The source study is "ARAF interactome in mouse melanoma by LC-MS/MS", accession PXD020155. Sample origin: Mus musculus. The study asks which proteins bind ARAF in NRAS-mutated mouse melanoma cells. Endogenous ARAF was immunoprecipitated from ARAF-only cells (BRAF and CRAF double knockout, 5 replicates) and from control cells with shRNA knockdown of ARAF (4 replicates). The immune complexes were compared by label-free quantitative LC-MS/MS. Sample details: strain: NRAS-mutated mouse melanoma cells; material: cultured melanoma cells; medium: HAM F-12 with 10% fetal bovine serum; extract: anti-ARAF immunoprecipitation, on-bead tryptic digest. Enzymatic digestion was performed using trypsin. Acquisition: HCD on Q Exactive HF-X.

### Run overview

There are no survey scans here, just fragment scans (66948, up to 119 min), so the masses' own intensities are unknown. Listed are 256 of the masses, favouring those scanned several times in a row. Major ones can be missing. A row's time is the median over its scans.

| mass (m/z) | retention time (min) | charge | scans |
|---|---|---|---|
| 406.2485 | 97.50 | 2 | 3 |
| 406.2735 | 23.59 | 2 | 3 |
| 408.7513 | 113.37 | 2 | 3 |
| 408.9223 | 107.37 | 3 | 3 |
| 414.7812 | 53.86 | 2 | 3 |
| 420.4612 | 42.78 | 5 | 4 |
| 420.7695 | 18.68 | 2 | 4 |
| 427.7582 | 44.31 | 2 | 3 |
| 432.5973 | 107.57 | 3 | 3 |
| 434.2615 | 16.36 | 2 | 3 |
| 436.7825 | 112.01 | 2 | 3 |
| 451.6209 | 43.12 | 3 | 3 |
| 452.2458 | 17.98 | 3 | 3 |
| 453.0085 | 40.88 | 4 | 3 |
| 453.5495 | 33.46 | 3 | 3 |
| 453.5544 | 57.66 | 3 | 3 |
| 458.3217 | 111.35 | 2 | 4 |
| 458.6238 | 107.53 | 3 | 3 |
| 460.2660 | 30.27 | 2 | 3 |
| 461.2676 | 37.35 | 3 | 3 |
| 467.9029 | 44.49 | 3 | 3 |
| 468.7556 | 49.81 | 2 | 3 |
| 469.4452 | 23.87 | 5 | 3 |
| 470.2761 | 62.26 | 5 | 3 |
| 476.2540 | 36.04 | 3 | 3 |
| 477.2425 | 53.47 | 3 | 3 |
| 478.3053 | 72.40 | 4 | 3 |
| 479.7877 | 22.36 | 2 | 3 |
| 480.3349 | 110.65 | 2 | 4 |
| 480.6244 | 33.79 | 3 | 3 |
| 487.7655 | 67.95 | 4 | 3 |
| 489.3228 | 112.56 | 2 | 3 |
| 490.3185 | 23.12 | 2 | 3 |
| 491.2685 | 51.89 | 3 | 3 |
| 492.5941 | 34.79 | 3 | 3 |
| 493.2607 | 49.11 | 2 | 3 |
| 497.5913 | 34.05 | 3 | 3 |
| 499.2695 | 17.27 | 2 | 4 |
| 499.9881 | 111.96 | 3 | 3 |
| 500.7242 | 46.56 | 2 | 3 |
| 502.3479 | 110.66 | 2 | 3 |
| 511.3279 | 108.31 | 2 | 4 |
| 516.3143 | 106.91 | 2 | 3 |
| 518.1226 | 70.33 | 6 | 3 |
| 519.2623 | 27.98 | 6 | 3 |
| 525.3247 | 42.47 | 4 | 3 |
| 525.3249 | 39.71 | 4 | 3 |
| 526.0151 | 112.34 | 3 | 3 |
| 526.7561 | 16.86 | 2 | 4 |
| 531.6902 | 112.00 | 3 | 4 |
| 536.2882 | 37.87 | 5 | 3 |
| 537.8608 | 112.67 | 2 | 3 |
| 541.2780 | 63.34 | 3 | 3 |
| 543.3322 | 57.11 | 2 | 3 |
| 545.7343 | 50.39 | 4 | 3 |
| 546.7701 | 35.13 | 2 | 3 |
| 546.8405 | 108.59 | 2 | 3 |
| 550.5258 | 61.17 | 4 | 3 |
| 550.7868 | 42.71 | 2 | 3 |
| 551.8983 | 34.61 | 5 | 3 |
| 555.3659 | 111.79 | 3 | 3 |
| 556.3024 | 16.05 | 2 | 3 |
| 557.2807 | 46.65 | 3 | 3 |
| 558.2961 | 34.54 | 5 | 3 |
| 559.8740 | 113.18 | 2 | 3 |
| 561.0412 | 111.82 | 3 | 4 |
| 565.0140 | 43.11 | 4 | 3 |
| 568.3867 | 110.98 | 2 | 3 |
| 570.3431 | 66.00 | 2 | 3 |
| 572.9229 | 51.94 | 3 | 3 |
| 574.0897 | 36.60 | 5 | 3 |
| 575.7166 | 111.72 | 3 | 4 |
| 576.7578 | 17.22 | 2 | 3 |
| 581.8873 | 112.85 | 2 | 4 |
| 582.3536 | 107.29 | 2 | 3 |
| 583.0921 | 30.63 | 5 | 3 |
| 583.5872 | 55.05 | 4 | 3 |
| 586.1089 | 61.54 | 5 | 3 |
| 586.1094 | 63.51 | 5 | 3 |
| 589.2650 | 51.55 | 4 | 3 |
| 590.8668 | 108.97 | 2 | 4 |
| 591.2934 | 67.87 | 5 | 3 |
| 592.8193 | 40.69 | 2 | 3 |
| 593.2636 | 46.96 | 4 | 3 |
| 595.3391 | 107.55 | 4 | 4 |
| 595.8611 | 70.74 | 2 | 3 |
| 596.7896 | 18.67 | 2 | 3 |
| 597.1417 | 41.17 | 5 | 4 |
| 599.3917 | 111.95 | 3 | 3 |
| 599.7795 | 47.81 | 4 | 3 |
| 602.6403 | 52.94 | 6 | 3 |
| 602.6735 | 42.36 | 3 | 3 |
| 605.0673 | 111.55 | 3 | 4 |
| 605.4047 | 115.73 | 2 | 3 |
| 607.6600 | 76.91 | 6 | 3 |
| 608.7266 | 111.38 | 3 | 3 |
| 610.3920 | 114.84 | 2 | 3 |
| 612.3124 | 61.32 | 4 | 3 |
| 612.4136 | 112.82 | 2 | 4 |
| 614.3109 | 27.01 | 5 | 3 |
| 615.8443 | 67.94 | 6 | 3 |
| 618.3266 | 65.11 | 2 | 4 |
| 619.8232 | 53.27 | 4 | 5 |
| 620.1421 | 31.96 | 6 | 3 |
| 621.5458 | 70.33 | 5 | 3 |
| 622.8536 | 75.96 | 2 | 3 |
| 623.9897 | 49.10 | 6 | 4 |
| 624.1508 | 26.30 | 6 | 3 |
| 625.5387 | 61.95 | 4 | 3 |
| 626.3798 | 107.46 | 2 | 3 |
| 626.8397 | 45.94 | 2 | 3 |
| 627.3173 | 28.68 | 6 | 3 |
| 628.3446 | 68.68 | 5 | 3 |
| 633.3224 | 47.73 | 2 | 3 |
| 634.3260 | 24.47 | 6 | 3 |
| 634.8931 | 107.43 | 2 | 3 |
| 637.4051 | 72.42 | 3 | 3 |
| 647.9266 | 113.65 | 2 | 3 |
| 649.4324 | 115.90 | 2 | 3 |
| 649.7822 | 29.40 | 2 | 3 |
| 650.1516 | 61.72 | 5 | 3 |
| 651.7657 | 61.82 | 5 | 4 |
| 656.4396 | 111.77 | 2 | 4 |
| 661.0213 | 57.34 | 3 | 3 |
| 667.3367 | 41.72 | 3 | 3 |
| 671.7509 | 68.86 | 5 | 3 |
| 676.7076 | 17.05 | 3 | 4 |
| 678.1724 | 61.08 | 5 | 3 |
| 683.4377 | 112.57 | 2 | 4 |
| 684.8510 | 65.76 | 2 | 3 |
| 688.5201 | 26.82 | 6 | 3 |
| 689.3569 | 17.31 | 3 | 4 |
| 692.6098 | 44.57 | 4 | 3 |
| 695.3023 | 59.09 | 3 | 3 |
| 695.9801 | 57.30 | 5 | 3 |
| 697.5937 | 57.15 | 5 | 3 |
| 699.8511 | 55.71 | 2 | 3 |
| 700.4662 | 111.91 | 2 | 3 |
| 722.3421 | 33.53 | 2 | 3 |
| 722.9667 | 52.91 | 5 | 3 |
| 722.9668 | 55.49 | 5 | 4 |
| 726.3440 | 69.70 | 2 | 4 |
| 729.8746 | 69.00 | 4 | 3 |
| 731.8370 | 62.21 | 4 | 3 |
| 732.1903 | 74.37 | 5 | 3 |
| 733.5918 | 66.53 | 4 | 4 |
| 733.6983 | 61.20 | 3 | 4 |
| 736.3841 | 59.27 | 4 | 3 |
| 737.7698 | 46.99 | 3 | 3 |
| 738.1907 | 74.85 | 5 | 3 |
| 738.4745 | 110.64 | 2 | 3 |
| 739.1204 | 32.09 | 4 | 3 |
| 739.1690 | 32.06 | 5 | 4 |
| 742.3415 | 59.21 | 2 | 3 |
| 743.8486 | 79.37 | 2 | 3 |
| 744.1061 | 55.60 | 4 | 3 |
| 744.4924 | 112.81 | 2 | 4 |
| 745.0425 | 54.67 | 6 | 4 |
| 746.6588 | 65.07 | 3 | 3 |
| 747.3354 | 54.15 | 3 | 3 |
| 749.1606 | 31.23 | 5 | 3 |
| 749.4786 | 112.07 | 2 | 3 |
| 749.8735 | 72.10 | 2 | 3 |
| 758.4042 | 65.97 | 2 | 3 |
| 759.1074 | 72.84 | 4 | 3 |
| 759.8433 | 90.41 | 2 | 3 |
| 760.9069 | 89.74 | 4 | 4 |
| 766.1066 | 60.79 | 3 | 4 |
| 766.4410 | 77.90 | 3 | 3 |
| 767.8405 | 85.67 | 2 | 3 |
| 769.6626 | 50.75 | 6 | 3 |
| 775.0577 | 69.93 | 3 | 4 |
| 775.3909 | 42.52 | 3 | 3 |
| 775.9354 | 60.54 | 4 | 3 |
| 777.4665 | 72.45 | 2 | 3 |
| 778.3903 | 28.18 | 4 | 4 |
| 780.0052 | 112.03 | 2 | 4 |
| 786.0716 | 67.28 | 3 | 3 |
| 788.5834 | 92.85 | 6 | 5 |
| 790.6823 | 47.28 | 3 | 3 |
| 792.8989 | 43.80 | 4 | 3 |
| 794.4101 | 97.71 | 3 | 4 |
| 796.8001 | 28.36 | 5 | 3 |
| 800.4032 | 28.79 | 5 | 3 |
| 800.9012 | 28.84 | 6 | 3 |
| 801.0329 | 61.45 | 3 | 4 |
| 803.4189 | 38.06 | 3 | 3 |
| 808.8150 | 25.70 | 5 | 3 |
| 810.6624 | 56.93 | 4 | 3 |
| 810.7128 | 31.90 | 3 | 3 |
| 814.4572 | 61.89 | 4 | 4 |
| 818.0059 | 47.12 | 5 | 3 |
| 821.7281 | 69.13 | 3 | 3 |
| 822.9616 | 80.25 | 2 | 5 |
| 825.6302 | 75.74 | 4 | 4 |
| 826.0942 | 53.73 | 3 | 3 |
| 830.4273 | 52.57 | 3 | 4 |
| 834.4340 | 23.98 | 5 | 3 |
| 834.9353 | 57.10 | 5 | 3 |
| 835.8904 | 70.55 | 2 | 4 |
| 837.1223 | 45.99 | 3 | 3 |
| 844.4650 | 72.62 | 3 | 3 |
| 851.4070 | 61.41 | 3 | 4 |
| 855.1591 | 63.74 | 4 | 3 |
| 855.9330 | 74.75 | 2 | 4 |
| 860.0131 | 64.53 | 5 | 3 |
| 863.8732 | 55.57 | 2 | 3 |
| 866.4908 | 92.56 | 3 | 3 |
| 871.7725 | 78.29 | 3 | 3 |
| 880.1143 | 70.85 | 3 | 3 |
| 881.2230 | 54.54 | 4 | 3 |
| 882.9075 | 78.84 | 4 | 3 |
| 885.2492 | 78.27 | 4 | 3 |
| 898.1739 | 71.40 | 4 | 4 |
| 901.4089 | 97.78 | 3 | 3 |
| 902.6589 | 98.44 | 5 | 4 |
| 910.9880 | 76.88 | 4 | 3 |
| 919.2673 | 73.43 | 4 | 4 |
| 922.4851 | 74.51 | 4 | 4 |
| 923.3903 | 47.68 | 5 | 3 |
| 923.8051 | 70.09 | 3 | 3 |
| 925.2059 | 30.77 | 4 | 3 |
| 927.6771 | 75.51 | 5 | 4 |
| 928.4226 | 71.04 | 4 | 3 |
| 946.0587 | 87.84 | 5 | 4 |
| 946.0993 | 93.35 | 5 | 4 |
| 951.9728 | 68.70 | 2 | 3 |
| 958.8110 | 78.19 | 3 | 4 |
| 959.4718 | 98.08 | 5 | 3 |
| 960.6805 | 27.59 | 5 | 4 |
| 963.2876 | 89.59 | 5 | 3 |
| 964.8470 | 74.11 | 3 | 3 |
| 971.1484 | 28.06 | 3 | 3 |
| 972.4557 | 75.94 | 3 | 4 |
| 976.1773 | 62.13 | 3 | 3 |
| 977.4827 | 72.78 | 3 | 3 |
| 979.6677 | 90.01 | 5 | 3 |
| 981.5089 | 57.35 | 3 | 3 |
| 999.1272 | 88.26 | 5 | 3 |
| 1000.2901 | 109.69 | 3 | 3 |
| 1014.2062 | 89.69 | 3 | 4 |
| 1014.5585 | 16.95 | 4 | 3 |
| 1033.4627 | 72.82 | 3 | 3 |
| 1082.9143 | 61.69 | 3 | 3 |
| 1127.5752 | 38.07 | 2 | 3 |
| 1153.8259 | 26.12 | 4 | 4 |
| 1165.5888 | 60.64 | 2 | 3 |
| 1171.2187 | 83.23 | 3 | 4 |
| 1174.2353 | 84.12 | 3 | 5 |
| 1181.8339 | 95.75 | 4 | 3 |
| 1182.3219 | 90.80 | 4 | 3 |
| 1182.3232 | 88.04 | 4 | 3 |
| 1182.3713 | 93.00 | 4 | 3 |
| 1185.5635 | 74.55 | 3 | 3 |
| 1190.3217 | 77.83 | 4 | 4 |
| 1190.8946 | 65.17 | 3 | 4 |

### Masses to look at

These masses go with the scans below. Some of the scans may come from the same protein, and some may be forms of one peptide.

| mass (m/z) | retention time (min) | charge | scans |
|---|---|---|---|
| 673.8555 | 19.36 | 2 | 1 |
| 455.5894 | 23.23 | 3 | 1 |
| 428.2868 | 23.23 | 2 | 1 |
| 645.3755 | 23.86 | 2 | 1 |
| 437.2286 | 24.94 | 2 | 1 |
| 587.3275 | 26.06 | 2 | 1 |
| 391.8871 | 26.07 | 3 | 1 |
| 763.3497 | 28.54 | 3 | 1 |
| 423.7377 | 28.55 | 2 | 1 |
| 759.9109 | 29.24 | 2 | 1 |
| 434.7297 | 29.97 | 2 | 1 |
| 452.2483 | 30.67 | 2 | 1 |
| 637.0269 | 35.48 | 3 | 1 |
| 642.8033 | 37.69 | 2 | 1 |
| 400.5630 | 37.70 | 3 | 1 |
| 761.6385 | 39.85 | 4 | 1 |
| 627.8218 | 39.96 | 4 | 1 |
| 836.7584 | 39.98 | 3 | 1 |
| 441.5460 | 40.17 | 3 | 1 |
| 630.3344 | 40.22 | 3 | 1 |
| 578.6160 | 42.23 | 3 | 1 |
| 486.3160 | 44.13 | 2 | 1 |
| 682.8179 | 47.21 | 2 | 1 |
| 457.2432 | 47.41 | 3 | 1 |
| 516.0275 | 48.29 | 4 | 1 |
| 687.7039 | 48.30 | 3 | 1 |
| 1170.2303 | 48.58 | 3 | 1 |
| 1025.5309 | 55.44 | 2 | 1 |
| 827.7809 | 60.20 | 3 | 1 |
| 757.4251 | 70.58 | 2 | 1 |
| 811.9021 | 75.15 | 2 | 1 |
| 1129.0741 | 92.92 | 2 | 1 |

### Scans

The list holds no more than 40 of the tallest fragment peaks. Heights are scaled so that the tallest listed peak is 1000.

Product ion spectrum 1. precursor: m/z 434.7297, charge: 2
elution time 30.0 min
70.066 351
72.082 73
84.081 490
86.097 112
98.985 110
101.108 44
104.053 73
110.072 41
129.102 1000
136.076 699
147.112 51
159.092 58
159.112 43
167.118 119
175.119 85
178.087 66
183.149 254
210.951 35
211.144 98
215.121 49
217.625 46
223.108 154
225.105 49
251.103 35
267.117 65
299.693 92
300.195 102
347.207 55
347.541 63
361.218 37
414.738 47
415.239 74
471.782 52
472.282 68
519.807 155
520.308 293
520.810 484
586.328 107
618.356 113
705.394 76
Putative peptide: YSGSLSVR [98%]
Protein: Ubinuclein-1 (Ubn1, Q4G0F8)
Fragment annotation:
* 175.119 = y(1)
* 361.218 = y(3)
* 618.356 = y(6)
* 705.394 = y(7)
* 251.103 = b(2)
* 223.108 = a(2)
* 300.195 = int(LSV)
* 72.082 = V immonium
* 86.097 = L/I immonium
* 136.076 = Y immonium

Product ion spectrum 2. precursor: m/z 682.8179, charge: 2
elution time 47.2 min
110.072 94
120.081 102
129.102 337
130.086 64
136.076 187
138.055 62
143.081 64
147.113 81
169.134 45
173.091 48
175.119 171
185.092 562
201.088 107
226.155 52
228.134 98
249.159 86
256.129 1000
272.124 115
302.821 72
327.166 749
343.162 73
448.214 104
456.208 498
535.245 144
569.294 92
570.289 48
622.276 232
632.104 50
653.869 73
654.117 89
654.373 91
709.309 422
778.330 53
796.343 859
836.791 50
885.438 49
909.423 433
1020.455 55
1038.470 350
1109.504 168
Putative peptide: [+42.0106]-AAAAELSSSSGSER [99%]
Protein: MAP3K12-binding inhibitory protein 1 (Mbip, Q99LQ1)
Fragment annotation:
* 175.119 = y(1)
* 448.214 = y(4)
* 535.245 = y(5)
* 622.276 = y(6)
* 709.309 = y(7)
* 796.343 = y(8)
* 909.423 = y(9)
* 1038.470 = y(10)
* 1109.504 = y(11)
* 185.092 = b(2)
* 256.129 = b(3)
* 327.166 = b(4)
* 456.208 = b(5)
* 569.294 = b(6)
* 778.330 = y(8)-18
* 1020.455 = y(10)-18
* 228.134 = a(3)
* 143.081 = int(AA)
* 173.091 = int(AE-28)
* 201.088 = int(AE)
* 272.124 = int(AAE)
* 343.162 = int(AAAE)

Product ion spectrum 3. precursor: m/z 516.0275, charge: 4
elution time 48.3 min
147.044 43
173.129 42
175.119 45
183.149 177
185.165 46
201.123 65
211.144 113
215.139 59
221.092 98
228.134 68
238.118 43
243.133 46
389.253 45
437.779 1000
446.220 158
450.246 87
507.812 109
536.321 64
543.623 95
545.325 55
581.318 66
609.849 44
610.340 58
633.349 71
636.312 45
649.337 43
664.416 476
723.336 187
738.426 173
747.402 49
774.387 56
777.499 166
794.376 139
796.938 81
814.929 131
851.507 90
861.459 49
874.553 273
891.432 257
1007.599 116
Putative peptide: YGVLPDRGIAKPASADFQR [99%]
Protein: Immunoglobulin-binding protein 1 (Igbp1, Q61249)
Fragment annotation:
* 175.119 = y(1)
* 450.246 = y(3)
* 636.312 = y(5)
* 723.336 = y(6)
* 794.376 = y(7)
* 891.432 = y(8)
* 446.220 = y(8)^2
* 814.929 = y(15)^2
* 543.623 = y(15)^3
* 581.318 = y(16)^3
* 633.349 = y(18)^3
* 221.092 = b(2)

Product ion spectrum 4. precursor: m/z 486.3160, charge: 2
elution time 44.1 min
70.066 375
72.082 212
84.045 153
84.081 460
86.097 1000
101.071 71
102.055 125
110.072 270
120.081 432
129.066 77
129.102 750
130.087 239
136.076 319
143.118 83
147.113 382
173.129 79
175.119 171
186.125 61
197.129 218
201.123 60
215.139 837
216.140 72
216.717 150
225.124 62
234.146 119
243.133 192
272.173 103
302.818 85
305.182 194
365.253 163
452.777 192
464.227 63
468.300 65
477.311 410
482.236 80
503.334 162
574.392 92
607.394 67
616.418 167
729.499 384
Putative peptide: EILIRLSK [98%]
Protein: Inositol 1,4,5-trisphosphate-gated calcium channel ITPR1 (Itpr1, P11881) (or a close relative)
Fragment annotation:
* 147.113 = y(1)
* 234.146 = y(2)
* 503.334 = y(4)
* 616.418 = y(5)
* 729.499 = y(6)
* 365.253 = y(6)^2
* 243.133 = b(2)
* 129.102 = y(1)-18
* 130.087 = y(1)-17
* 225.124 = b(2)-18
* 607.394 = b(5)-18
* 102.055 = a(1)
* 215.139 = a(2)
* 477.311 = parent-18^2
* 173.129 = int(LS-28)
* 201.123 = int(LS)
* 84.045 = E-18 immonium
* 84.081 = K-17 immonium
* 86.097 = L/I immonium

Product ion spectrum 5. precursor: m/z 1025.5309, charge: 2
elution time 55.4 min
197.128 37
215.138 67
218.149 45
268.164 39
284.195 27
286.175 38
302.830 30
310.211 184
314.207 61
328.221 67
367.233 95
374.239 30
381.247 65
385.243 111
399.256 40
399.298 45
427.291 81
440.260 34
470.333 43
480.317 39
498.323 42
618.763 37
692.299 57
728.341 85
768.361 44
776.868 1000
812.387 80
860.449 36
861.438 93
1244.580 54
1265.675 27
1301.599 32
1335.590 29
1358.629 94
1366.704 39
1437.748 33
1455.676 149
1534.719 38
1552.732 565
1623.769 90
Putative peptide: LTLVAPPGGPNGDSGGGTQGVAK [99%]
Protein: Ubinuclein-1 (Ubn1, Q4G0F8)
Fragment annotation:
* 218.149 = y(2)
* 374.239 = y(4)
* 861.438 = y(10)
* 1244.580 = y(14)
* 1301.599 = y(15)
* 1358.629 = y(16)
* 1455.676 = y(17)
* 728.341 = y(17)^2
* 1552.732 = y(18)
* 776.868 = y(18)^2
* 1623.769 = y(19)
* 812.387 = y(19)^2
* 215.138 = b(2)
* 328.221 = b(3)
* 427.291 = b(4)
* 498.323 = b(5)
* 1534.719 = y(18)-18
* 768.361 = y(18)-17^2
* 197.128 = b(2)-18
* 310.211 = b(3)-18
* 480.317 = b(5)-18
* 399.298 = a(4)
* 470.333 = a(5)
* 268.164 = int(VAP)
* 284.195 = int(LVA)
* 314.207 = int(TLV)
* 381.247 = int(LVAP)
* 385.243 = int(TLVA)

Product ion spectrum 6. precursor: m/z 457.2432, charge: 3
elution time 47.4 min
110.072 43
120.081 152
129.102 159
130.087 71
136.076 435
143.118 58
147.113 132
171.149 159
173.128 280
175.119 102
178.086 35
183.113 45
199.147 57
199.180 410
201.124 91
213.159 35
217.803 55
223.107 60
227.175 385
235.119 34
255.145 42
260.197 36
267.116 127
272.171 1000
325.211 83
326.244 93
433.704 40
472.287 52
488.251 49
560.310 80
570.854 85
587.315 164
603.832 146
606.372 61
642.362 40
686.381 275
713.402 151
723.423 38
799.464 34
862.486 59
Putative peptide: YSGSLSVREMLK [90%]
Protein: Ubinuclein-1 (Ubn1, Q4G0F8)
Fragment annotation:
* 147.113 = y(1)
* 260.197 = y(2)
* 862.486 = y(7)
* 560.310 = y(10)^2
* 603.832 = y(11)^2
* 129.102 = y(1)-18
* 130.087 = y(1)-17
* 223.107 = a(2)
* 136.076 = Y immonium

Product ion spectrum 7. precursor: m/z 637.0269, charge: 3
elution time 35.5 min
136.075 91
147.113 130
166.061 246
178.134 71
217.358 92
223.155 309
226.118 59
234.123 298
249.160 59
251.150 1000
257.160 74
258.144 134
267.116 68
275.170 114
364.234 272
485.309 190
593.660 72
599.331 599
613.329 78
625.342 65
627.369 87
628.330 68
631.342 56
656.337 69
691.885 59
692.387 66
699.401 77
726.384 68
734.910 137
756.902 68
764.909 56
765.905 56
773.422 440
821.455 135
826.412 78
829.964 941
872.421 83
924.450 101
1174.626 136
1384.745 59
Putative peptide: LHLYEQGGRLKEPLQK [90%]
Protein: Ubinuclein-1 (Ubn1, Q4G0F8)
Fragment annotation:
* 147.113 = y(1)
* 275.170 = y(2)
* 485.309 = y(4)
* 627.369 = y(11)^2
* 691.885 = y(12)^2
* 773.422 = y(13)^2
* 829.964 = y(14)^2
* 599.331 = y(15)^3
* 251.150 = b(2)
* 364.234 = b(3)
* 656.337 = b(5)
* 257.160 = y(2)-18
* 258.144 = y(2)-17
* 764.909 = y(13)-17^2
* 821.455 = y(14)-17^2
* 223.155 = a(2)
* 136.075 = Y immonium
* 692.387 = y(12)^2 iso1

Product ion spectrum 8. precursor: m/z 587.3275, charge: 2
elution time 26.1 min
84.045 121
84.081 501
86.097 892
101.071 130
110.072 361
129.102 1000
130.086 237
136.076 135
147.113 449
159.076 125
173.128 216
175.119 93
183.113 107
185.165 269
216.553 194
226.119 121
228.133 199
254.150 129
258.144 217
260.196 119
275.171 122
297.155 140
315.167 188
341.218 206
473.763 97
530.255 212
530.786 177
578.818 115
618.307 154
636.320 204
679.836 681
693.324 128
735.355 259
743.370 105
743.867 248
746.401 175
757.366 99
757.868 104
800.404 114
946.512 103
Putative peptide: LNSIKDVEQK [99%]
Protein: ATP-binding cassette sub-family E member 1 (Abce1, P61222)
Fragment annotation:
* 147.113 = y(1)
* 275.171 = y(2)
* 618.307 = y(5)
* 746.401 = y(6)
* 946.512 = y(8)
* 473.763 = y(8)^2
* 530.786 = y(9)^2
* 228.133 = b(2)
* 315.167 = b(3)
* 129.102 = y(1)-18
* 130.086 = y(1)-17
* 258.144 = y(2)-17
* 297.155 = b(3)-18
* 578.818 = parent-17^2
* 84.045 = E-18 immonium
* 84.081 = K-17 immonium
* 86.097 = L/I immonium
* 101.071 = Q immonium

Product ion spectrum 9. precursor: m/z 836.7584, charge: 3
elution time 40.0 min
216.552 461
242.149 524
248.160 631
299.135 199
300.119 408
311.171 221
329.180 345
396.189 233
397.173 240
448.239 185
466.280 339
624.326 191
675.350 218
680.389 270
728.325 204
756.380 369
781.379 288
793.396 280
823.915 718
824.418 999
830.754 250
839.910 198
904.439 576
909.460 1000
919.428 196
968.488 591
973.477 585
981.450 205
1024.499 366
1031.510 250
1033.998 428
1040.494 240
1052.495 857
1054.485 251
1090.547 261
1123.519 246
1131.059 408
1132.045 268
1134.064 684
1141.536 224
Putative peptide: LQSLMKENSTATEIRQTEAETK [90%]
Protein: MAP3K12-binding inhibitory protein 1 (Mbip, Q99LQ1)
Fragment annotation:
* 248.160 = y(2)
* 448.239 = y(4)
* 839.910 = y(15)^2
* 904.439 = y(16)^2
* 968.488 = y(17)^2
* 1033.998 = y(18)^2
* 1090.547 = y(19)^2
* 1134.064 = y(20)^2
* 756.380 = y(20)^3
* 242.149 = b(2)
* 329.180 = b(3)
* 1031.510 = b(9)
* 1131.059 = b(20)^2
* 311.171 = b(3)-18
* 830.754 = parent-18^3

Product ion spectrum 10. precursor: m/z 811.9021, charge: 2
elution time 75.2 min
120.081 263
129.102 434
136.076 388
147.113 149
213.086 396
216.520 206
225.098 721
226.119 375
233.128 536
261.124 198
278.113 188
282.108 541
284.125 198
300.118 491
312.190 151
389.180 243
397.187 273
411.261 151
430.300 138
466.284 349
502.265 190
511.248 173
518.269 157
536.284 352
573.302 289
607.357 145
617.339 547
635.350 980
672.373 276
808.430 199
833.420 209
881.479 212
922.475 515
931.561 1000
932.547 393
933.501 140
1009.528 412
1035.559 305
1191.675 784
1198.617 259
Putative peptide: YGGFYINSGTLQFR [90%]
Protein: Ubinuclein-1 (Ubn1, Q4G0F8)
Fragment annotation:
* 808.430 = y(7)
* 922.475 = y(8)
* 1035.559 = y(9)
* 1198.617 = y(10)
* 278.113 = b(3)
* 120.081 = F immonium
* 136.076 = Y immonium
Looks chimeric with: HSPTLVPTATKPDAVQPDSLPYPQYLAVIK [z=4] - y(1) 147.113, b(2) 225.098, y(4) 430.300, b(5) 536.284, b(6) 635.350, y(8) 931.561, y(10) 1191.675

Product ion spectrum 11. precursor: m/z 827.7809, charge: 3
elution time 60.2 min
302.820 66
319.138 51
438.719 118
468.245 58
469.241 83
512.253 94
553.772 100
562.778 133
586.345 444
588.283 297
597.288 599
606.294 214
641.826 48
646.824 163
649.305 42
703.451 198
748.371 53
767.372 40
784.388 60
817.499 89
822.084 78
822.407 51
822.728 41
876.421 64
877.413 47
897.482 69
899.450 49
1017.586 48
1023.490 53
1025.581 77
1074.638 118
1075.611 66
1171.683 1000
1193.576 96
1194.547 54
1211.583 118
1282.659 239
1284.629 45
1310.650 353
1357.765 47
Putative peptide: [+42.0106]-SEPHRVQFTSVPGSLNPAFLKK [90%]
Protein: Ubinuclein-1 (Ubn1, Q4G0F8)
Fragment annotation:
* 703.451 = y(6)
* 817.499 = y(7)
* 1074.638 = y(10)
* 1171.683 = y(11)
* 586.345 = y(11)^2
* 649.305 = b(5)
* 748.371 = b(6)
* 876.421 = b(7)
* 438.719 = b(7)^2
* 1023.490 = b(8)
* 512.253 = b(8)^2
* 562.778 = b(9)^2
* 1211.583 = b(10)
* 606.294 = b(10)^2
* 1310.650 = b(11)
* 553.772 = b(9)-18^2
* 1193.576 = b(10)-18
* 1194.547 = b(10)-17
* 597.288 = b(10)-18^2
* 646.824 = b(11)-18^2
* 767.372 = b(14)-18^2
* 1282.659 = a(11)
* 469.241 = int(PGSLN)

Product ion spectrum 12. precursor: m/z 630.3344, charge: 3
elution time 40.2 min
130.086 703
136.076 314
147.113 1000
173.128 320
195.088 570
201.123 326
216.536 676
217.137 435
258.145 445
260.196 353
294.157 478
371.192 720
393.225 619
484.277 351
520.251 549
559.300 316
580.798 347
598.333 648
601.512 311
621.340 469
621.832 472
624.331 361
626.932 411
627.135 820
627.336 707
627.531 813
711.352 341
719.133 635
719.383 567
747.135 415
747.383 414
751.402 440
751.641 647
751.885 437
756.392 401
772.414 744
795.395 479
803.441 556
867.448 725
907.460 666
Putative peptide: MLQRDKPIEMQLTSAK [90%]
Protein: Isoform 2 of Armadillo repeat-containing protein 8 (Armc8, Q9DBR3-2) (or a close relative)
Fragment annotation:
* 147.113 = y(1)
* 907.460 = y(8)
* 559.300 = y(10)^2
* 772.414 = b(6)
* 130.086 = y(1)-17
* 201.123 = y(2)-17
* 217.137 = a(2)
* 624.331 = parent-18^3

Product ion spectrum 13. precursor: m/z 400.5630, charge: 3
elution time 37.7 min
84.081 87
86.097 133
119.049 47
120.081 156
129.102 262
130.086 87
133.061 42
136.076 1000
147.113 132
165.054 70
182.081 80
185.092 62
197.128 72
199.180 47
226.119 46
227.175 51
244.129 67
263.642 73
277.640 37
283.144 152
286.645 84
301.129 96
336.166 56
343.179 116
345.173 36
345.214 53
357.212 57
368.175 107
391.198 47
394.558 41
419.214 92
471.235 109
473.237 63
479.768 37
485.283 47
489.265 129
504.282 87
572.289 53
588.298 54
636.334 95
Putative peptide: QLNLRDDVVK [60%]
Protein: MAP3K12-binding inhibitory protein 1 (Mbip, Q99LQ1), if the peptide is right
Fragment annotation:
* 147.113 = y(1)
* 479.768 = y(8)^2
* 129.102 = y(1)-18
* 130.086 = y(1)-17
* 419.214 = b(7)-18^2
* 394.558 = parent-18^3
* 84.081 = K-17 immonium
* 86.097 = L/I immonium

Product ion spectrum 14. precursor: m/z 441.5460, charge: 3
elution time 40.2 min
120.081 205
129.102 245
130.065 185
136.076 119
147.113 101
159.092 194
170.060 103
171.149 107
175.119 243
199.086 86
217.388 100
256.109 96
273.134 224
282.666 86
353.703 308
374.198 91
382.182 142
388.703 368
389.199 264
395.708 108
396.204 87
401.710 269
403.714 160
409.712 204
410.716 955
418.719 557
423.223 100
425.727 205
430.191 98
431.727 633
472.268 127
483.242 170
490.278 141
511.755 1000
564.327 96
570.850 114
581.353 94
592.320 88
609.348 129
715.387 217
Putative peptide: NWGGSDFERVR [90%]
Protein: Coiled-coil domain-containing protein 9 (Ccdc9, Q8VC31)
Fragment annotation:
* 175.119 = y(1)
* 353.703 = y(5)^2
* 483.242 = y(8)^2
* 511.755 = y(9)^2
* 273.134 = a(2)
* 120.081 = F immonium
* 159.092 = W immonium

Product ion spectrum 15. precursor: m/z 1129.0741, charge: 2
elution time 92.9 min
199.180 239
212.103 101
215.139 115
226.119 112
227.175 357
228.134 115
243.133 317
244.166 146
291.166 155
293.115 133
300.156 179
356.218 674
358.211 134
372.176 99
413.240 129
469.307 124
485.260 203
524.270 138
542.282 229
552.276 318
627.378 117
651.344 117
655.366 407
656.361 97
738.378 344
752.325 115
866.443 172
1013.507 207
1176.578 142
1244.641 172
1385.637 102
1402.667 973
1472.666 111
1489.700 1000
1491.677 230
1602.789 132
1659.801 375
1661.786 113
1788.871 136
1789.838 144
Putative peptide: ILELEGISPEYFQSVNFSGK [99%]
Protein: MAP3K12-binding inhibitory protein 1 (Mbip, Q99LQ1)
Fragment annotation:
* 291.166 = y(3)
* 552.276 = y(5)
* 651.344 = y(6)
* 738.378 = y(7)
* 866.443 = y(8)
* 1013.507 = y(9)
* 1176.578 = y(10)
* 1402.667 = y(12)
* 1489.700 = y(13)
* 1602.789 = y(14)
* 1659.801 = y(15)
* 227.175 = b(2)
* 356.218 = b(3)
* 469.307 = b(4)
* 655.366 = b(6)
* 1244.641 = b(11)
* 1385.637 = y(12)-17
* 1472.666 = y(13)-17
* 199.180 = a(2)
* 215.139 = int(LE-28)
* 243.133 = int(LE)
* 293.115 = int(EY)
* 300.156 = int(LEG)
* 372.176 = int(ELE)
* 413.240 = int(LEGI)
* 485.260 = int(LELE)
* 752.325 = int(PEYFQS)

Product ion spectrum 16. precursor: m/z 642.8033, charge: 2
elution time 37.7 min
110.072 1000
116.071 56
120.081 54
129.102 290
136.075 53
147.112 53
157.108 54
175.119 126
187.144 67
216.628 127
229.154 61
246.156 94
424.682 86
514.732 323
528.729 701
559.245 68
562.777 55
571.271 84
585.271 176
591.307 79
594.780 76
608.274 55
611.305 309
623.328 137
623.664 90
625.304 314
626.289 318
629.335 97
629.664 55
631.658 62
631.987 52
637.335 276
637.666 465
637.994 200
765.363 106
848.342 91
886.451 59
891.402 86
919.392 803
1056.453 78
Putative peptide: SREADSMAAHLP [90%]
Protein: MAP3K12-binding inhibitory protein 1 (Mbip, Q99LQ1)
Fragment annotation:
* 116.071 = y(1)
* 229.154 = y(2)
* 559.245 = b(5)
* 424.682 = b(8)^2
* 919.392 = b(9)
* 1056.453 = b(10)
* 528.729 = b(10)^2
* 585.271 = b(11)^2
* 891.402 = a(9)
* 110.072 = H immonium

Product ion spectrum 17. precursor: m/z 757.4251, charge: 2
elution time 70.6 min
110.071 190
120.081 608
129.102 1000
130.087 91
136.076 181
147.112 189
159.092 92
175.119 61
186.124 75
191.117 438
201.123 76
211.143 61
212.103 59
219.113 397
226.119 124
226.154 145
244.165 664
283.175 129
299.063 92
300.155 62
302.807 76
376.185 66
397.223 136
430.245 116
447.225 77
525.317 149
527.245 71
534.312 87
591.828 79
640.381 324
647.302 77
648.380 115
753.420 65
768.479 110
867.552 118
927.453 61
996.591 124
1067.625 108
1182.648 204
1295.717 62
Putative peptide: AFLDAEVKPLWPK [99%]
Protein: Ubinuclein-1 (Ubn1, Q4G0F8)
Fragment annotation:
* 147.112 = y(1)
* 244.165 = y(2)
* 430.245 = y(3)
* 640.381 = y(5)
* 768.479 = y(6)
* 867.552 = y(7)
* 996.591 = y(8)
* 1067.625 = y(9)
* 534.312 = y(9)^2
* 1182.648 = y(10)
* 591.828 = y(10)^2
* 1295.717 = y(11)
* 648.380 = y(11)^2
* 219.113 = b(2)
* 447.225 = b(4)
* 647.302 = b(6)
* 129.102 = y(1)-18
* 130.087 = y(1)-17
* 226.154 = y(2)-18
* 525.317 = y(9)-18^2
* 191.117 = a(2)
* 211.143 = int(PL)
* 300.155 = int(LDA)
* 376.185 = int(FLD)
* 397.223 = int(PLW)
* 120.081 = F immonium
* 159.092 = W immonium

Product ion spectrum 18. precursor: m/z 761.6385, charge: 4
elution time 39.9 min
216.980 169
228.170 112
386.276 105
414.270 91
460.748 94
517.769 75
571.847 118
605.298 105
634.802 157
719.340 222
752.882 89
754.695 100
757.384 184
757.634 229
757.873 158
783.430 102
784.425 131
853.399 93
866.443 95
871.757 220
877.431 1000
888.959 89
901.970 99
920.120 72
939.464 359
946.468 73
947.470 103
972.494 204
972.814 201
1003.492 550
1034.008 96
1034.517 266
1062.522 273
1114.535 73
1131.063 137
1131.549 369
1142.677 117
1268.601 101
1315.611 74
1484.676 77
Putative peptide: KVSVPSGQHGGPTTLLSEHQGGGLNTGANSR [99%]
Protein: Ubinuclein-1 (Ubn1, Q4G0F8)
Fragment annotation:
* 605.298 = y(6)
* 719.340 = y(7)
* 946.468 = y(10)
* 1003.492 = y(11)
* 1131.549 = y(12)
* 1268.601 = y(13)
* 634.802 = y(13)^2
* 1484.676 = y(15)
* 1034.008 = y(21)^2
* 1062.522 = y(22)^2
* 1131.063 = y(23)^2
* 1315.611 = y(27)^2
* 877.431 = y(27)^3
* 939.464 = y(29)^3
* 972.494 = y(30)^3
* 228.170 = b(2)
* 414.270 = b(4)
* 783.430 = b(8)
* 460.748 = b(9)^2
* 1034.517 = b(11)
* 517.769 = b(11)^2
* 866.443 = b(27)^3
* 1114.535 = y(12)-17
* 386.276 = a(4)
* 757.384 = parent-17^4
* 757.634 = parent-17^4 iso1

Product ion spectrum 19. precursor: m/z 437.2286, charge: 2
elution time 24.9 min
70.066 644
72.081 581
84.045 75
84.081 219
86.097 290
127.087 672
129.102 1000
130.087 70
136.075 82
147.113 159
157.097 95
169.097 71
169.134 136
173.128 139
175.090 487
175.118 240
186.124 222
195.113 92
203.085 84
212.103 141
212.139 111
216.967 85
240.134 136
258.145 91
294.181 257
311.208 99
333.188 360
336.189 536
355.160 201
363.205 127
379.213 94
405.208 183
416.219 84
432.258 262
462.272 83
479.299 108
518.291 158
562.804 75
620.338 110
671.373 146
Putative peptide: AMPEQVAK [80%]
Protein: Ubinuclein-1 (Ubn1, Q4G0F8), if the peptide is right
Fragment annotation:
* 147.113 = y(1)
* 671.373 = y(6)
* 336.189 = y(6)^2
* 203.085 = b(2)
* 129.102 = y(1)-18
* 130.087 = y(1)-17
* 175.090 = a(2)
* 355.160 = int(PEQ)
* 70.066 = P immonium
* 72.081 = V immonium
* 84.045 = E-18 immonium
* 84.081 = K-17 immonium

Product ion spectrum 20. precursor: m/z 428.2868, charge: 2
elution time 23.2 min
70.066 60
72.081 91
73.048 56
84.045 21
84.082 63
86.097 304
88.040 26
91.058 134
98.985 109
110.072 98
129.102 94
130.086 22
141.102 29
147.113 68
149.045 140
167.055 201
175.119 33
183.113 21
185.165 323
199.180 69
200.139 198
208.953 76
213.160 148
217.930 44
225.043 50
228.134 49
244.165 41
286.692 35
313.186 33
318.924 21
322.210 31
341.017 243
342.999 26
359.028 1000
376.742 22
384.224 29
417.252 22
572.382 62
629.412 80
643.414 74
Putative peptide: VIAPSKIK [90%]
Protein: Ubinuclein-1 (Ubn1, Q4G0F8)
Fragment annotation:
* 147.113 = y(1)
* 572.382 = y(5)
* 286.692 = y(5)^2
* 643.414 = y(6)
* 322.210 = y(6)^2
* 213.160 = b(2)
* 129.102 = y(1)-18
* 130.086 = y(1)-17
* 185.165 = a(2)
* 313.186 = int(PSK)
* 384.224 = int(APSK)
* 70.066 = P immonium
* 72.081 = V immonium
* 84.082 = K-17 immonium
* 86.097 = L/I immonium

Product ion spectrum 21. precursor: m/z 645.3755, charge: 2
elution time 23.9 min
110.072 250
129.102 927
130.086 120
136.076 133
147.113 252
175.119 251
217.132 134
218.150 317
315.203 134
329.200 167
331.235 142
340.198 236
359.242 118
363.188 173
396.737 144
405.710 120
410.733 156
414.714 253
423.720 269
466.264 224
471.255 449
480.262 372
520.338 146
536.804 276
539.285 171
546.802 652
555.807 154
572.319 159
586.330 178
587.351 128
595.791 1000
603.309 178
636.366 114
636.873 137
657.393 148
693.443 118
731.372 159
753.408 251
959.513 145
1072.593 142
Putative peptide: RGHGHLTSLLAK [90%]
Protein: Ubinuclein-1 (Ubn1, Q4G0F8)
Fragment annotation:
* 147.113 = y(1)
* 218.150 = y(2)
* 331.235 = y(3)
* 423.720 = b(8)^2
* 959.513 = b(9)
* 480.262 = b(9)^2
* 1072.593 = b(10)
* 536.804 = b(10)^2
* 572.319 = b(11)^2
* 129.102 = y(1)-18
* 130.086 = y(1)-17
* 414.714 = b(8)-18^2
* 471.255 = b(9)-18^2
* 636.366 = parent-18^2
* 110.072 = H immonium
* 636.873 = parent-18^2 iso1
Looks chimeric with: LLRHHYEQQQEDLAR [z=3] - y(1) 175.119, y(3) 359.242, b(4) 520.338, y(5) 603.309, b(5) 657.393, y(6) 731.372

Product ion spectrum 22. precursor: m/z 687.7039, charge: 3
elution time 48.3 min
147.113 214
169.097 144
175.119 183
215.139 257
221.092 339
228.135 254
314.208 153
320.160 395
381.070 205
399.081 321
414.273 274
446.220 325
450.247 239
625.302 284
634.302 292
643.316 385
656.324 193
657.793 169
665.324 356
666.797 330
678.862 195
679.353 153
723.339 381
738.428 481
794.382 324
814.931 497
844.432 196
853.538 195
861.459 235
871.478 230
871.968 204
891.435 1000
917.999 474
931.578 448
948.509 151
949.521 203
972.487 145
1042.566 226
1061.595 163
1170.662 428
Same neutral mass as scan 3, at another charge and at about the same time. Recurring here: scan 3's b(2), y(1), y(3), y(6), y(7), y(8), y(8)^2 and y(15)^2.
Putative peptide: YGVLPDRGIAKPASADFQR [99%]
Protein: Immunoglobulin-binding protein 1 (Igbp1, Q61249)
Fragment annotation:
* 175.119 = y(1)
* 450.247 = y(3)
* 723.339 = y(6)
* 794.382 = y(7)
* 891.435 = y(8)
* 446.220 = y(8)^2
* 814.931 = y(15)^2
* 871.478 = y(16)^2
* 949.521 = y(18)^2
* 221.092 = b(2)
* 320.160 = b(3)
* 1042.566 = b(10)
* 1170.662 = b(11)
* 169.097 = int(PA)

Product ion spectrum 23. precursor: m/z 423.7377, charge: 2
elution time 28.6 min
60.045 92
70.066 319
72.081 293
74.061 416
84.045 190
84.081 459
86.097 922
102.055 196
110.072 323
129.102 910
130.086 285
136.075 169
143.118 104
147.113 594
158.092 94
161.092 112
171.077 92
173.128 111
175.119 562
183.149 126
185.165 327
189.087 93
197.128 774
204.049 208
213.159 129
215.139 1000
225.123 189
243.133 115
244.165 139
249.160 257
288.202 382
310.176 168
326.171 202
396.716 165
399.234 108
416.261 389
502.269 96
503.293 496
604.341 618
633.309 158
Putative peptide: ELTSQIR [90%]
Protein: Ubinuclein-1 (Ubn1, Q4G0F8)
Fragment annotation:
* 175.119 = y(1)
* 288.202 = y(2)
* 416.261 = y(3)
* 503.293 = y(4)
* 604.341 = y(5)
* 243.133 = b(2)
* 158.092 = y(1)-17
* 399.234 = y(3)-17
* 225.123 = b(2)-18
* 326.171 = b(3)-18
* 102.055 = a(1)
* 215.139 = a(2)
* 161.092 = int(TS-28)
* 171.077 = int(TS-18)
* 189.087 = int(TS)
* 60.045 = S immonium
* 74.061 = T immonium
* 84.045 = E-18 immonium
* 86.097 = L/I immonium

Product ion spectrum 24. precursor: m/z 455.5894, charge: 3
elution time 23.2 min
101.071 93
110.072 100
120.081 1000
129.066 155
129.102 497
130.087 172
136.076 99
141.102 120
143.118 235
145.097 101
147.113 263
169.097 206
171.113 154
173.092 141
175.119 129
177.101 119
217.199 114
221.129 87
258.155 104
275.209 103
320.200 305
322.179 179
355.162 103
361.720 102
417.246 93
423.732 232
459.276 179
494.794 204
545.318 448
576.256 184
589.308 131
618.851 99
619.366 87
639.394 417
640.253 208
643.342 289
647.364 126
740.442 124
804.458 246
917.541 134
Putative peptide: AGFTALNASKEKK [99%]
Protein: Ubinuclein-1 (Ubn1, Q4G0F8)
Fragment annotation:
* 147.113 = y(1)
* 275.209 = y(2)
* 804.458 = y(7)
* 917.541 = y(8)
* 459.276 = y(8)^2
* 494.794 = y(9)^2
* 545.318 = y(10)^2
* 618.851 = y(11)^2
* 647.364 = y(12)^2
* 129.066 = b(2)
* 129.102 = y(1)-18
* 130.087 = y(1)-17
* 101.071 = a(2)
* 145.097 = int(TA-28)
* 173.092 = int(TA)
* 120.081 = F immonium

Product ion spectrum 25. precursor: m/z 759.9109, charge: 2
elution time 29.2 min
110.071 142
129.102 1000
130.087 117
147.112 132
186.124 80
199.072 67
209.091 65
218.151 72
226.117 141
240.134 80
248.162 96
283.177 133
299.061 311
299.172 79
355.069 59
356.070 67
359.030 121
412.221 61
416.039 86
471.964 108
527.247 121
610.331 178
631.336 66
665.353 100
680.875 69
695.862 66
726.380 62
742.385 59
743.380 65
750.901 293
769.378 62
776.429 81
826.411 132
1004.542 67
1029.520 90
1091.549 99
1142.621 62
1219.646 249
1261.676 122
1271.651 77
Putative peptide: GTVGSILDRKDETK [99%]
Protein: ATP-binding cassette sub-family E member 1 (Abce1, P61222)
Fragment annotation:
* 147.112 = y(1)
* 248.162 = y(2)
* 776.429 = y(6)
* 1004.542 = y(8)
* 1261.676 = y(11)
* 631.336 = y(11)^2
* 680.875 = y(12)^2
* 743.380 = b(8)
* 1142.621 = b(11)
* 1271.651 = b(12)
* 129.102 = y(1)-18
* 130.087 = y(1)-17
* 240.134 = b(3)-18
* 750.901 = parent-18^2

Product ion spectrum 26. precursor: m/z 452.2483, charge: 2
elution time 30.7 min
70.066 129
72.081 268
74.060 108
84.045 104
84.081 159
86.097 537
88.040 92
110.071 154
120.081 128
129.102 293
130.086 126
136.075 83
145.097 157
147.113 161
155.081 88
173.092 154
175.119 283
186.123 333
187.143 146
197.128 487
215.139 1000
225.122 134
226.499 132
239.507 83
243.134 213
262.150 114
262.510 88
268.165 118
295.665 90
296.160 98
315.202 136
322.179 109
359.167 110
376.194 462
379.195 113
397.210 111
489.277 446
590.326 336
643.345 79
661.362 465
Putative peptide: ELATLNSR [99%]
Protein: Ubinuclein-1 (Ubn1, Q4G0F8)
Fragment annotation:
* 175.119 = y(1)
* 262.150 = y(2)
* 376.194 = y(3)
* 489.277 = y(4)
* 590.326 = y(5)
* 295.665 = y(5)^2
* 661.362 = y(6)
* 243.134 = b(2)
* 359.167 = y(3)-17
* 322.179 = y(6)-18^2
* 225.122 = b(2)-18
* 296.160 = b(3)-18
* 397.210 = b(4)-18
* 215.139 = a(2)
* 145.097 = int(AT-28)
* 155.081 = int(AT-18)
* 173.092 = int(AT)
* 74.060 = T immonium
* 84.045 = E-18 immonium
* 86.097 = L/I immonium

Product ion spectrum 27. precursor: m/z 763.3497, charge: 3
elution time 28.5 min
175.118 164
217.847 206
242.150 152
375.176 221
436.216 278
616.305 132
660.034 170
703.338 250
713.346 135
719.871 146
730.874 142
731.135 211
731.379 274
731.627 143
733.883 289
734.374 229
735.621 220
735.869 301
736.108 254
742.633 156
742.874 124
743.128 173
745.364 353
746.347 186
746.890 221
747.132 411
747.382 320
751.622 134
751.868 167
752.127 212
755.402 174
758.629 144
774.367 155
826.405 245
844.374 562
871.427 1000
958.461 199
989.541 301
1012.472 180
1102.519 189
Putative peptide: GQAFHATMPASSGSSPASSSSAHK [90%]
Protein: Ubinuclein-1 (Ubn1, Q4G0F8)
Fragment annotation:
* 616.305 = y(6)
* 703.338 = y(7)
* 774.367 = y(8)
* 871.427 = y(9)
* 436.216 = y(9)^2
* 958.461 = y(10)
* 1102.519 = y(12)
* 713.346 = b(7)
* 844.374 = b(8)
* 1012.472 = b(10)

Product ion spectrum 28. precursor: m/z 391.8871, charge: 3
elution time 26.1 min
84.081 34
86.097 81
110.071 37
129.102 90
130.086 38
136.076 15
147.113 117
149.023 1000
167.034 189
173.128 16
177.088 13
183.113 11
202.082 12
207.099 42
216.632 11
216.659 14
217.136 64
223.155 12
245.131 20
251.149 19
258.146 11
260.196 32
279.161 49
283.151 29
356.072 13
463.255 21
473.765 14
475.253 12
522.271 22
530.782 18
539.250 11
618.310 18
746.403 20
Same neutral mass as scan 8, in a different charge state and at about the same time. The peaks in common include scan 8's y(1), y(5), y(6), y(8)^2 and y(9)^2.
Putative peptide: LNSIKDVEQK [99%]
Protein: ATP-binding cassette sub-family E member 1 (Abce1, P61222)
Fragment annotation:
* 147.113 = y(1)
* 618.310 = y(5)
* 746.403 = y(6)
* 473.765 = y(8)^2
* 530.782 = y(9)^2
* 129.102 = y(1)-18
* 130.086 = y(1)-17
* 258.146 = y(2)-17
* 522.271 = y(9)-17^2
* 84.081 = K-17 immonium
* 86.097 = L/I immonium

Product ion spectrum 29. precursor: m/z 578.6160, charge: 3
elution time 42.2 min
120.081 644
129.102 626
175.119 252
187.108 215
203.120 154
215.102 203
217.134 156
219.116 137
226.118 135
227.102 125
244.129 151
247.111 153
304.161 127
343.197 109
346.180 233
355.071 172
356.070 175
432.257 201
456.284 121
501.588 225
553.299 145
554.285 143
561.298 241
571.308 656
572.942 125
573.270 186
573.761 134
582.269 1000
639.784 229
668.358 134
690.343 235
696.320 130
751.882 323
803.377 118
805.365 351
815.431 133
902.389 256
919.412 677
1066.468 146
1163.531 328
Putative peptide: KDVLDPFNDEEKER [99%]
Protein: Ubinuclein-1 (Ubn1, Q4G0F8)
Fragment annotation:
* 175.119 = y(1)
* 304.161 = y(2)
* 432.257 = y(3)
* 561.298 = y(4)
* 690.343 = y(5)
* 805.365 = y(6)
* 919.412 = y(7)
* 1066.468 = y(8)
* 1163.531 = y(9)
* 582.269 = y(9)^2
* 639.784 = y(10)^2
* 696.320 = y(11)^2
* 803.377 = y(13)^2
* 244.129 = b(2)
* 343.197 = b(3)
* 456.284 = b(4)
* 571.308 = b(5)
* 668.358 = b(6)
* 815.431 = b(7)
* 902.389 = y(7)-17
* 573.270 = y(9)-18^2
* 573.761 = y(9)-17^2
* 226.118 = b(2)-18
* 227.102 = b(2)-17
* 553.299 = b(5)-18
* 554.285 = b(5)-17
* 572.942 = parent-17^3
* 187.108 = int(DV-28)
* 215.102 = int(DV)
* 120.081 = F immonium

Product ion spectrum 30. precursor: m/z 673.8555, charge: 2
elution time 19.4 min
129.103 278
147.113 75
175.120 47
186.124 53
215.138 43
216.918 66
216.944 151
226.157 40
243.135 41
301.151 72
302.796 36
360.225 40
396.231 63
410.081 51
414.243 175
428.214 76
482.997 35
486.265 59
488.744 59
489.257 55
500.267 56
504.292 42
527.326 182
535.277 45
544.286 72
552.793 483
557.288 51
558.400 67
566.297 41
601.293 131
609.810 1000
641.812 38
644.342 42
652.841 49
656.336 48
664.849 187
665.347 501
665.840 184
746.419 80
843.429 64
Putative peptide: LESRDLERNSK [99%]
Protein: Ubinuclein-1 (Ubn1, Q4G0F8)
Fragment annotation:
* 147.113 = y(1)
* 504.292 = y(4)
* 746.419 = y(6)
* 552.793 = y(9)^2
* 243.135 = b(2)
* 486.265 = b(4)
* 601.293 = b(5)
* 301.151 = b(5)^2
* 843.429 = b(7)
* 500.267 = b(8)^2
* 557.288 = b(9)^2
* 129.103 = y(1)-18
* 544.286 = y(9)-17^2
* 215.138 = a(2)
* 664.849 = parent-18^2
* 665.347 = parent-17^2

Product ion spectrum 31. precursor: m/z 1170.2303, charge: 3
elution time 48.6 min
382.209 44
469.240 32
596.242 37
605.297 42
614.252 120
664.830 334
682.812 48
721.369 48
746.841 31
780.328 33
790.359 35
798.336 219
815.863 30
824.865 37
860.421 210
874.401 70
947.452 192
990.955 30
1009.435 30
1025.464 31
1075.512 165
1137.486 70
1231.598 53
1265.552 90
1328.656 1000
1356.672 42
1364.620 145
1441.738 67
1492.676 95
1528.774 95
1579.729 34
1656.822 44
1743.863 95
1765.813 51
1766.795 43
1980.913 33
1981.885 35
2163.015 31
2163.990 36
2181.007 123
Putative peptide: HGASSSSPSPGGGAQVQSSVSGASLPGVQSPSAGQSASR [90%]
Protein: Ubinuclein-1 (Ubn1, Q4G0F8)
Fragment annotation:
* 605.297 = y(6)
* 860.421 = y(9)
* 947.452 = y(10)
* 1075.512 = y(11)
* 1231.598 = y(13)
* 1328.656 = y(14)
* 664.830 = y(14)^2
* 1441.738 = y(15)
* 721.369 = y(15)^2
* 1528.774 = y(16)
* 1656.822 = y(18)
* 1743.863 = y(19)
* 614.252 = b(7)
* 798.336 = b(9)
* 1009.435 = b(12)
* 1137.486 = b(14)
* 1265.552 = b(15)
* 1364.620 = b(16)
* 682.812 = b(16)^2
* 1492.676 = b(17)
* 746.841 = b(17)^2
* 790.359 = b(18)^2
* 1765.813 = b(20)
* 1980.913 = b(23)
* 990.955 = b(23)^2
* 2181.007 = b(25)
* 596.242 = b(7)-18
* 780.328 = b(9)-18
* 824.865 = b(19)-18^2
* 874.401 = b(20)-18^2
* 1025.464 = b(24)-18^2
* 2163.015 = b(25)-18
* 2163.990 = b(25)-17
* 382.209 = int(PGVQ)
* 469.240 = int(PGVQS)

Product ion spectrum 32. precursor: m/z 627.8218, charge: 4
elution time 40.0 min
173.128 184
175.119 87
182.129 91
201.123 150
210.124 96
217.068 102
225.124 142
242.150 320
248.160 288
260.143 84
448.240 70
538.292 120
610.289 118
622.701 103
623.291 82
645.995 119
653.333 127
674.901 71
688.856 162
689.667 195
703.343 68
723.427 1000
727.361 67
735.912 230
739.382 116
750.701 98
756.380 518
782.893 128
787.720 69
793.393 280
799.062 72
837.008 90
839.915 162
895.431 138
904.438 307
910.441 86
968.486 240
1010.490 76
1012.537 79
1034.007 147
Same neutral mass as scan 9, in a different charge state and at about the same time. The peaks in common include that scan's b(2), y(2), y(4), y(15)^2, y(16)^2, y(17)^2, y(18)^2 and y(20)^3.
Putative peptide: LQSLMKENSTATEIRQTEAETK [99%]
Protein: MAP3K12-binding inhibitory protein 1 (Mbip, Q99LQ1)
Fragment annotation:
* 248.160 = y(2)
* 448.240 = y(4)
* 538.292 = y(9)^2
* 653.333 = y(11)^2
* 688.856 = y(12)^2
* 739.382 = y(13)^2
* 782.893 = y(14)^2
* 839.915 = y(15)^2
* 904.438 = y(16)^2
* 968.486 = y(17)^2
* 645.995 = y(17)^3
* 1034.007 = y(18)^2
* 689.667 = y(18)^3
* 727.361 = y(19)^3
* 756.380 = y(20)^3
* 799.062 = y(21)^3
* 242.150 = b(2)
* 895.431 = y(16)-18^2
* 225.124 = b(2)-17
* 173.128 = int(SL-28)
* 201.123 = int(SL)
* 260.143 = int(MK)

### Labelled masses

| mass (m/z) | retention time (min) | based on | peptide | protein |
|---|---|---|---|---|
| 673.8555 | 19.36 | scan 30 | LESRDLERNSK | Ubn1 |
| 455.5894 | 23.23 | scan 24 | AGFTALNASKEKK | Ubn1 |
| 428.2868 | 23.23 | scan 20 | VIAPSKIK | Ubn1 |
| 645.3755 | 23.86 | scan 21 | RGHGHLTSLLAK | Ubn1 |
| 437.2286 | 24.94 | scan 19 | AMPEQVAK (uncertain) | Ubn1, if the peptide is right |
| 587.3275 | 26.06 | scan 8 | LNSIKDVEQK | Abce1 |
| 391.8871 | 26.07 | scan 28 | LNSIKDVEQK | Abce1 |
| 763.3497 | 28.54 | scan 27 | GQAFHATMPASSGSSPASSSSAHK | Ubn1 |
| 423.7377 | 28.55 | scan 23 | ELTSQIR | Ubn1 |
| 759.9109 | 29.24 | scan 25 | GTVGSILDRKDETK | Abce1 |
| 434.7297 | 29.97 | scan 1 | YSGSLSVR | Ubn1 |
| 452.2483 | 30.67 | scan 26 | ELATLNSR | Ubn1 |
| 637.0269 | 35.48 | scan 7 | LHLYEQGGRLKEPLQK | Ubn1 |
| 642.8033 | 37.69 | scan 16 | SREADSMAAHLP | Mbip |
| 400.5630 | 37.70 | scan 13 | QLNLRDDVVK (uncertain) | Mbip, if the peptide is right |
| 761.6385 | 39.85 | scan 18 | KVSVPSGQHGGPTTLLSEHQGGGLNTGANSR | Ubn1 |
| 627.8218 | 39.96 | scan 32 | LQSLMKENSTATEIRQTEAETK | Mbip |
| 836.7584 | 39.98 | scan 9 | LQSLMKENSTATEIRQTEAETK | Mbip |
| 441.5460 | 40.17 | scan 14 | NWGGSDFERVR | Ccdc9 |
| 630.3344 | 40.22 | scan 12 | MLQRDKPIEMQLTSAK | Armc8 (or a close relative) |
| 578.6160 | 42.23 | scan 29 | KDVLDPFNDEEKER | Ubn1 |
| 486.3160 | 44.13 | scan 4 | EILIRLSK | Itpr1 (or a close relative) |
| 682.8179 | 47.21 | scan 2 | [+42.0106]-AAAAELSSSSGSER | Mbip |
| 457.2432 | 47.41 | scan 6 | YSGSLSVREMLK | Ubn1 |
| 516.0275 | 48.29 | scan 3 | YGVLPDRGIAKPASADFQR | Igbp1 |
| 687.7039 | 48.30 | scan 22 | YGVLPDRGIAKPASADFQR | Igbp1 |
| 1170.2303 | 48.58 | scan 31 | HGASSSSPSPGGGAQVQSSVSGASLPGVQSPSAGQSASR | Ubn1 |
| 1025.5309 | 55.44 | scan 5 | LTLVAPPGGPNGDSGGGTQGVAK | Ubn1 |
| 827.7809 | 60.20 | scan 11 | [+42.0106]-SEPHRVQFTSVPGSLNPAFLKK | Ubn1 |
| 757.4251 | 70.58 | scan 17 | AFLDAEVKPLWPK | Ubn1 |
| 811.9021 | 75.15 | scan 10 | YGGFYINSGTLQFR | Ubn1 |
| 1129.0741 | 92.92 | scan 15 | ILELEGISPEYFQSVNFSGK | Mbip |

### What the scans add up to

- Scans 1, 5, 6, 7, 10, 11, 17, 18, 20, 21, 23, 24, 26, 27, 29, 30 and 31: 17 peptides of Ubinuclein-1 (Ubn1, Q4G0F8). These scans cover residues 2-23, 85-98, 157-170, 223-235, 239-250, 401-407, 432-447, 531-541, 551-563, 577-588, 591-598, 609-639, 679-686, 851-874, 911-949 and 965-987 of its 1135 residues. Scan 19 may belong here too.
- Scans 2, 9, 15, 16 and 32: 4 peptides of MAP3K12-binding inhibitory protein 1 (Mbip, Q99LQ1). These scans cover residues 2-15, 89-110, 280-299 and 330-341 of its 341 residues. Scan 13 may belong here too.
- Scans 8, 25 and 28: 2 peptides of ATP-binding cassette sub-family E member 1 (Abce1, P61222). These scans cover residues 182-195 and 580-589 of its 599 residues.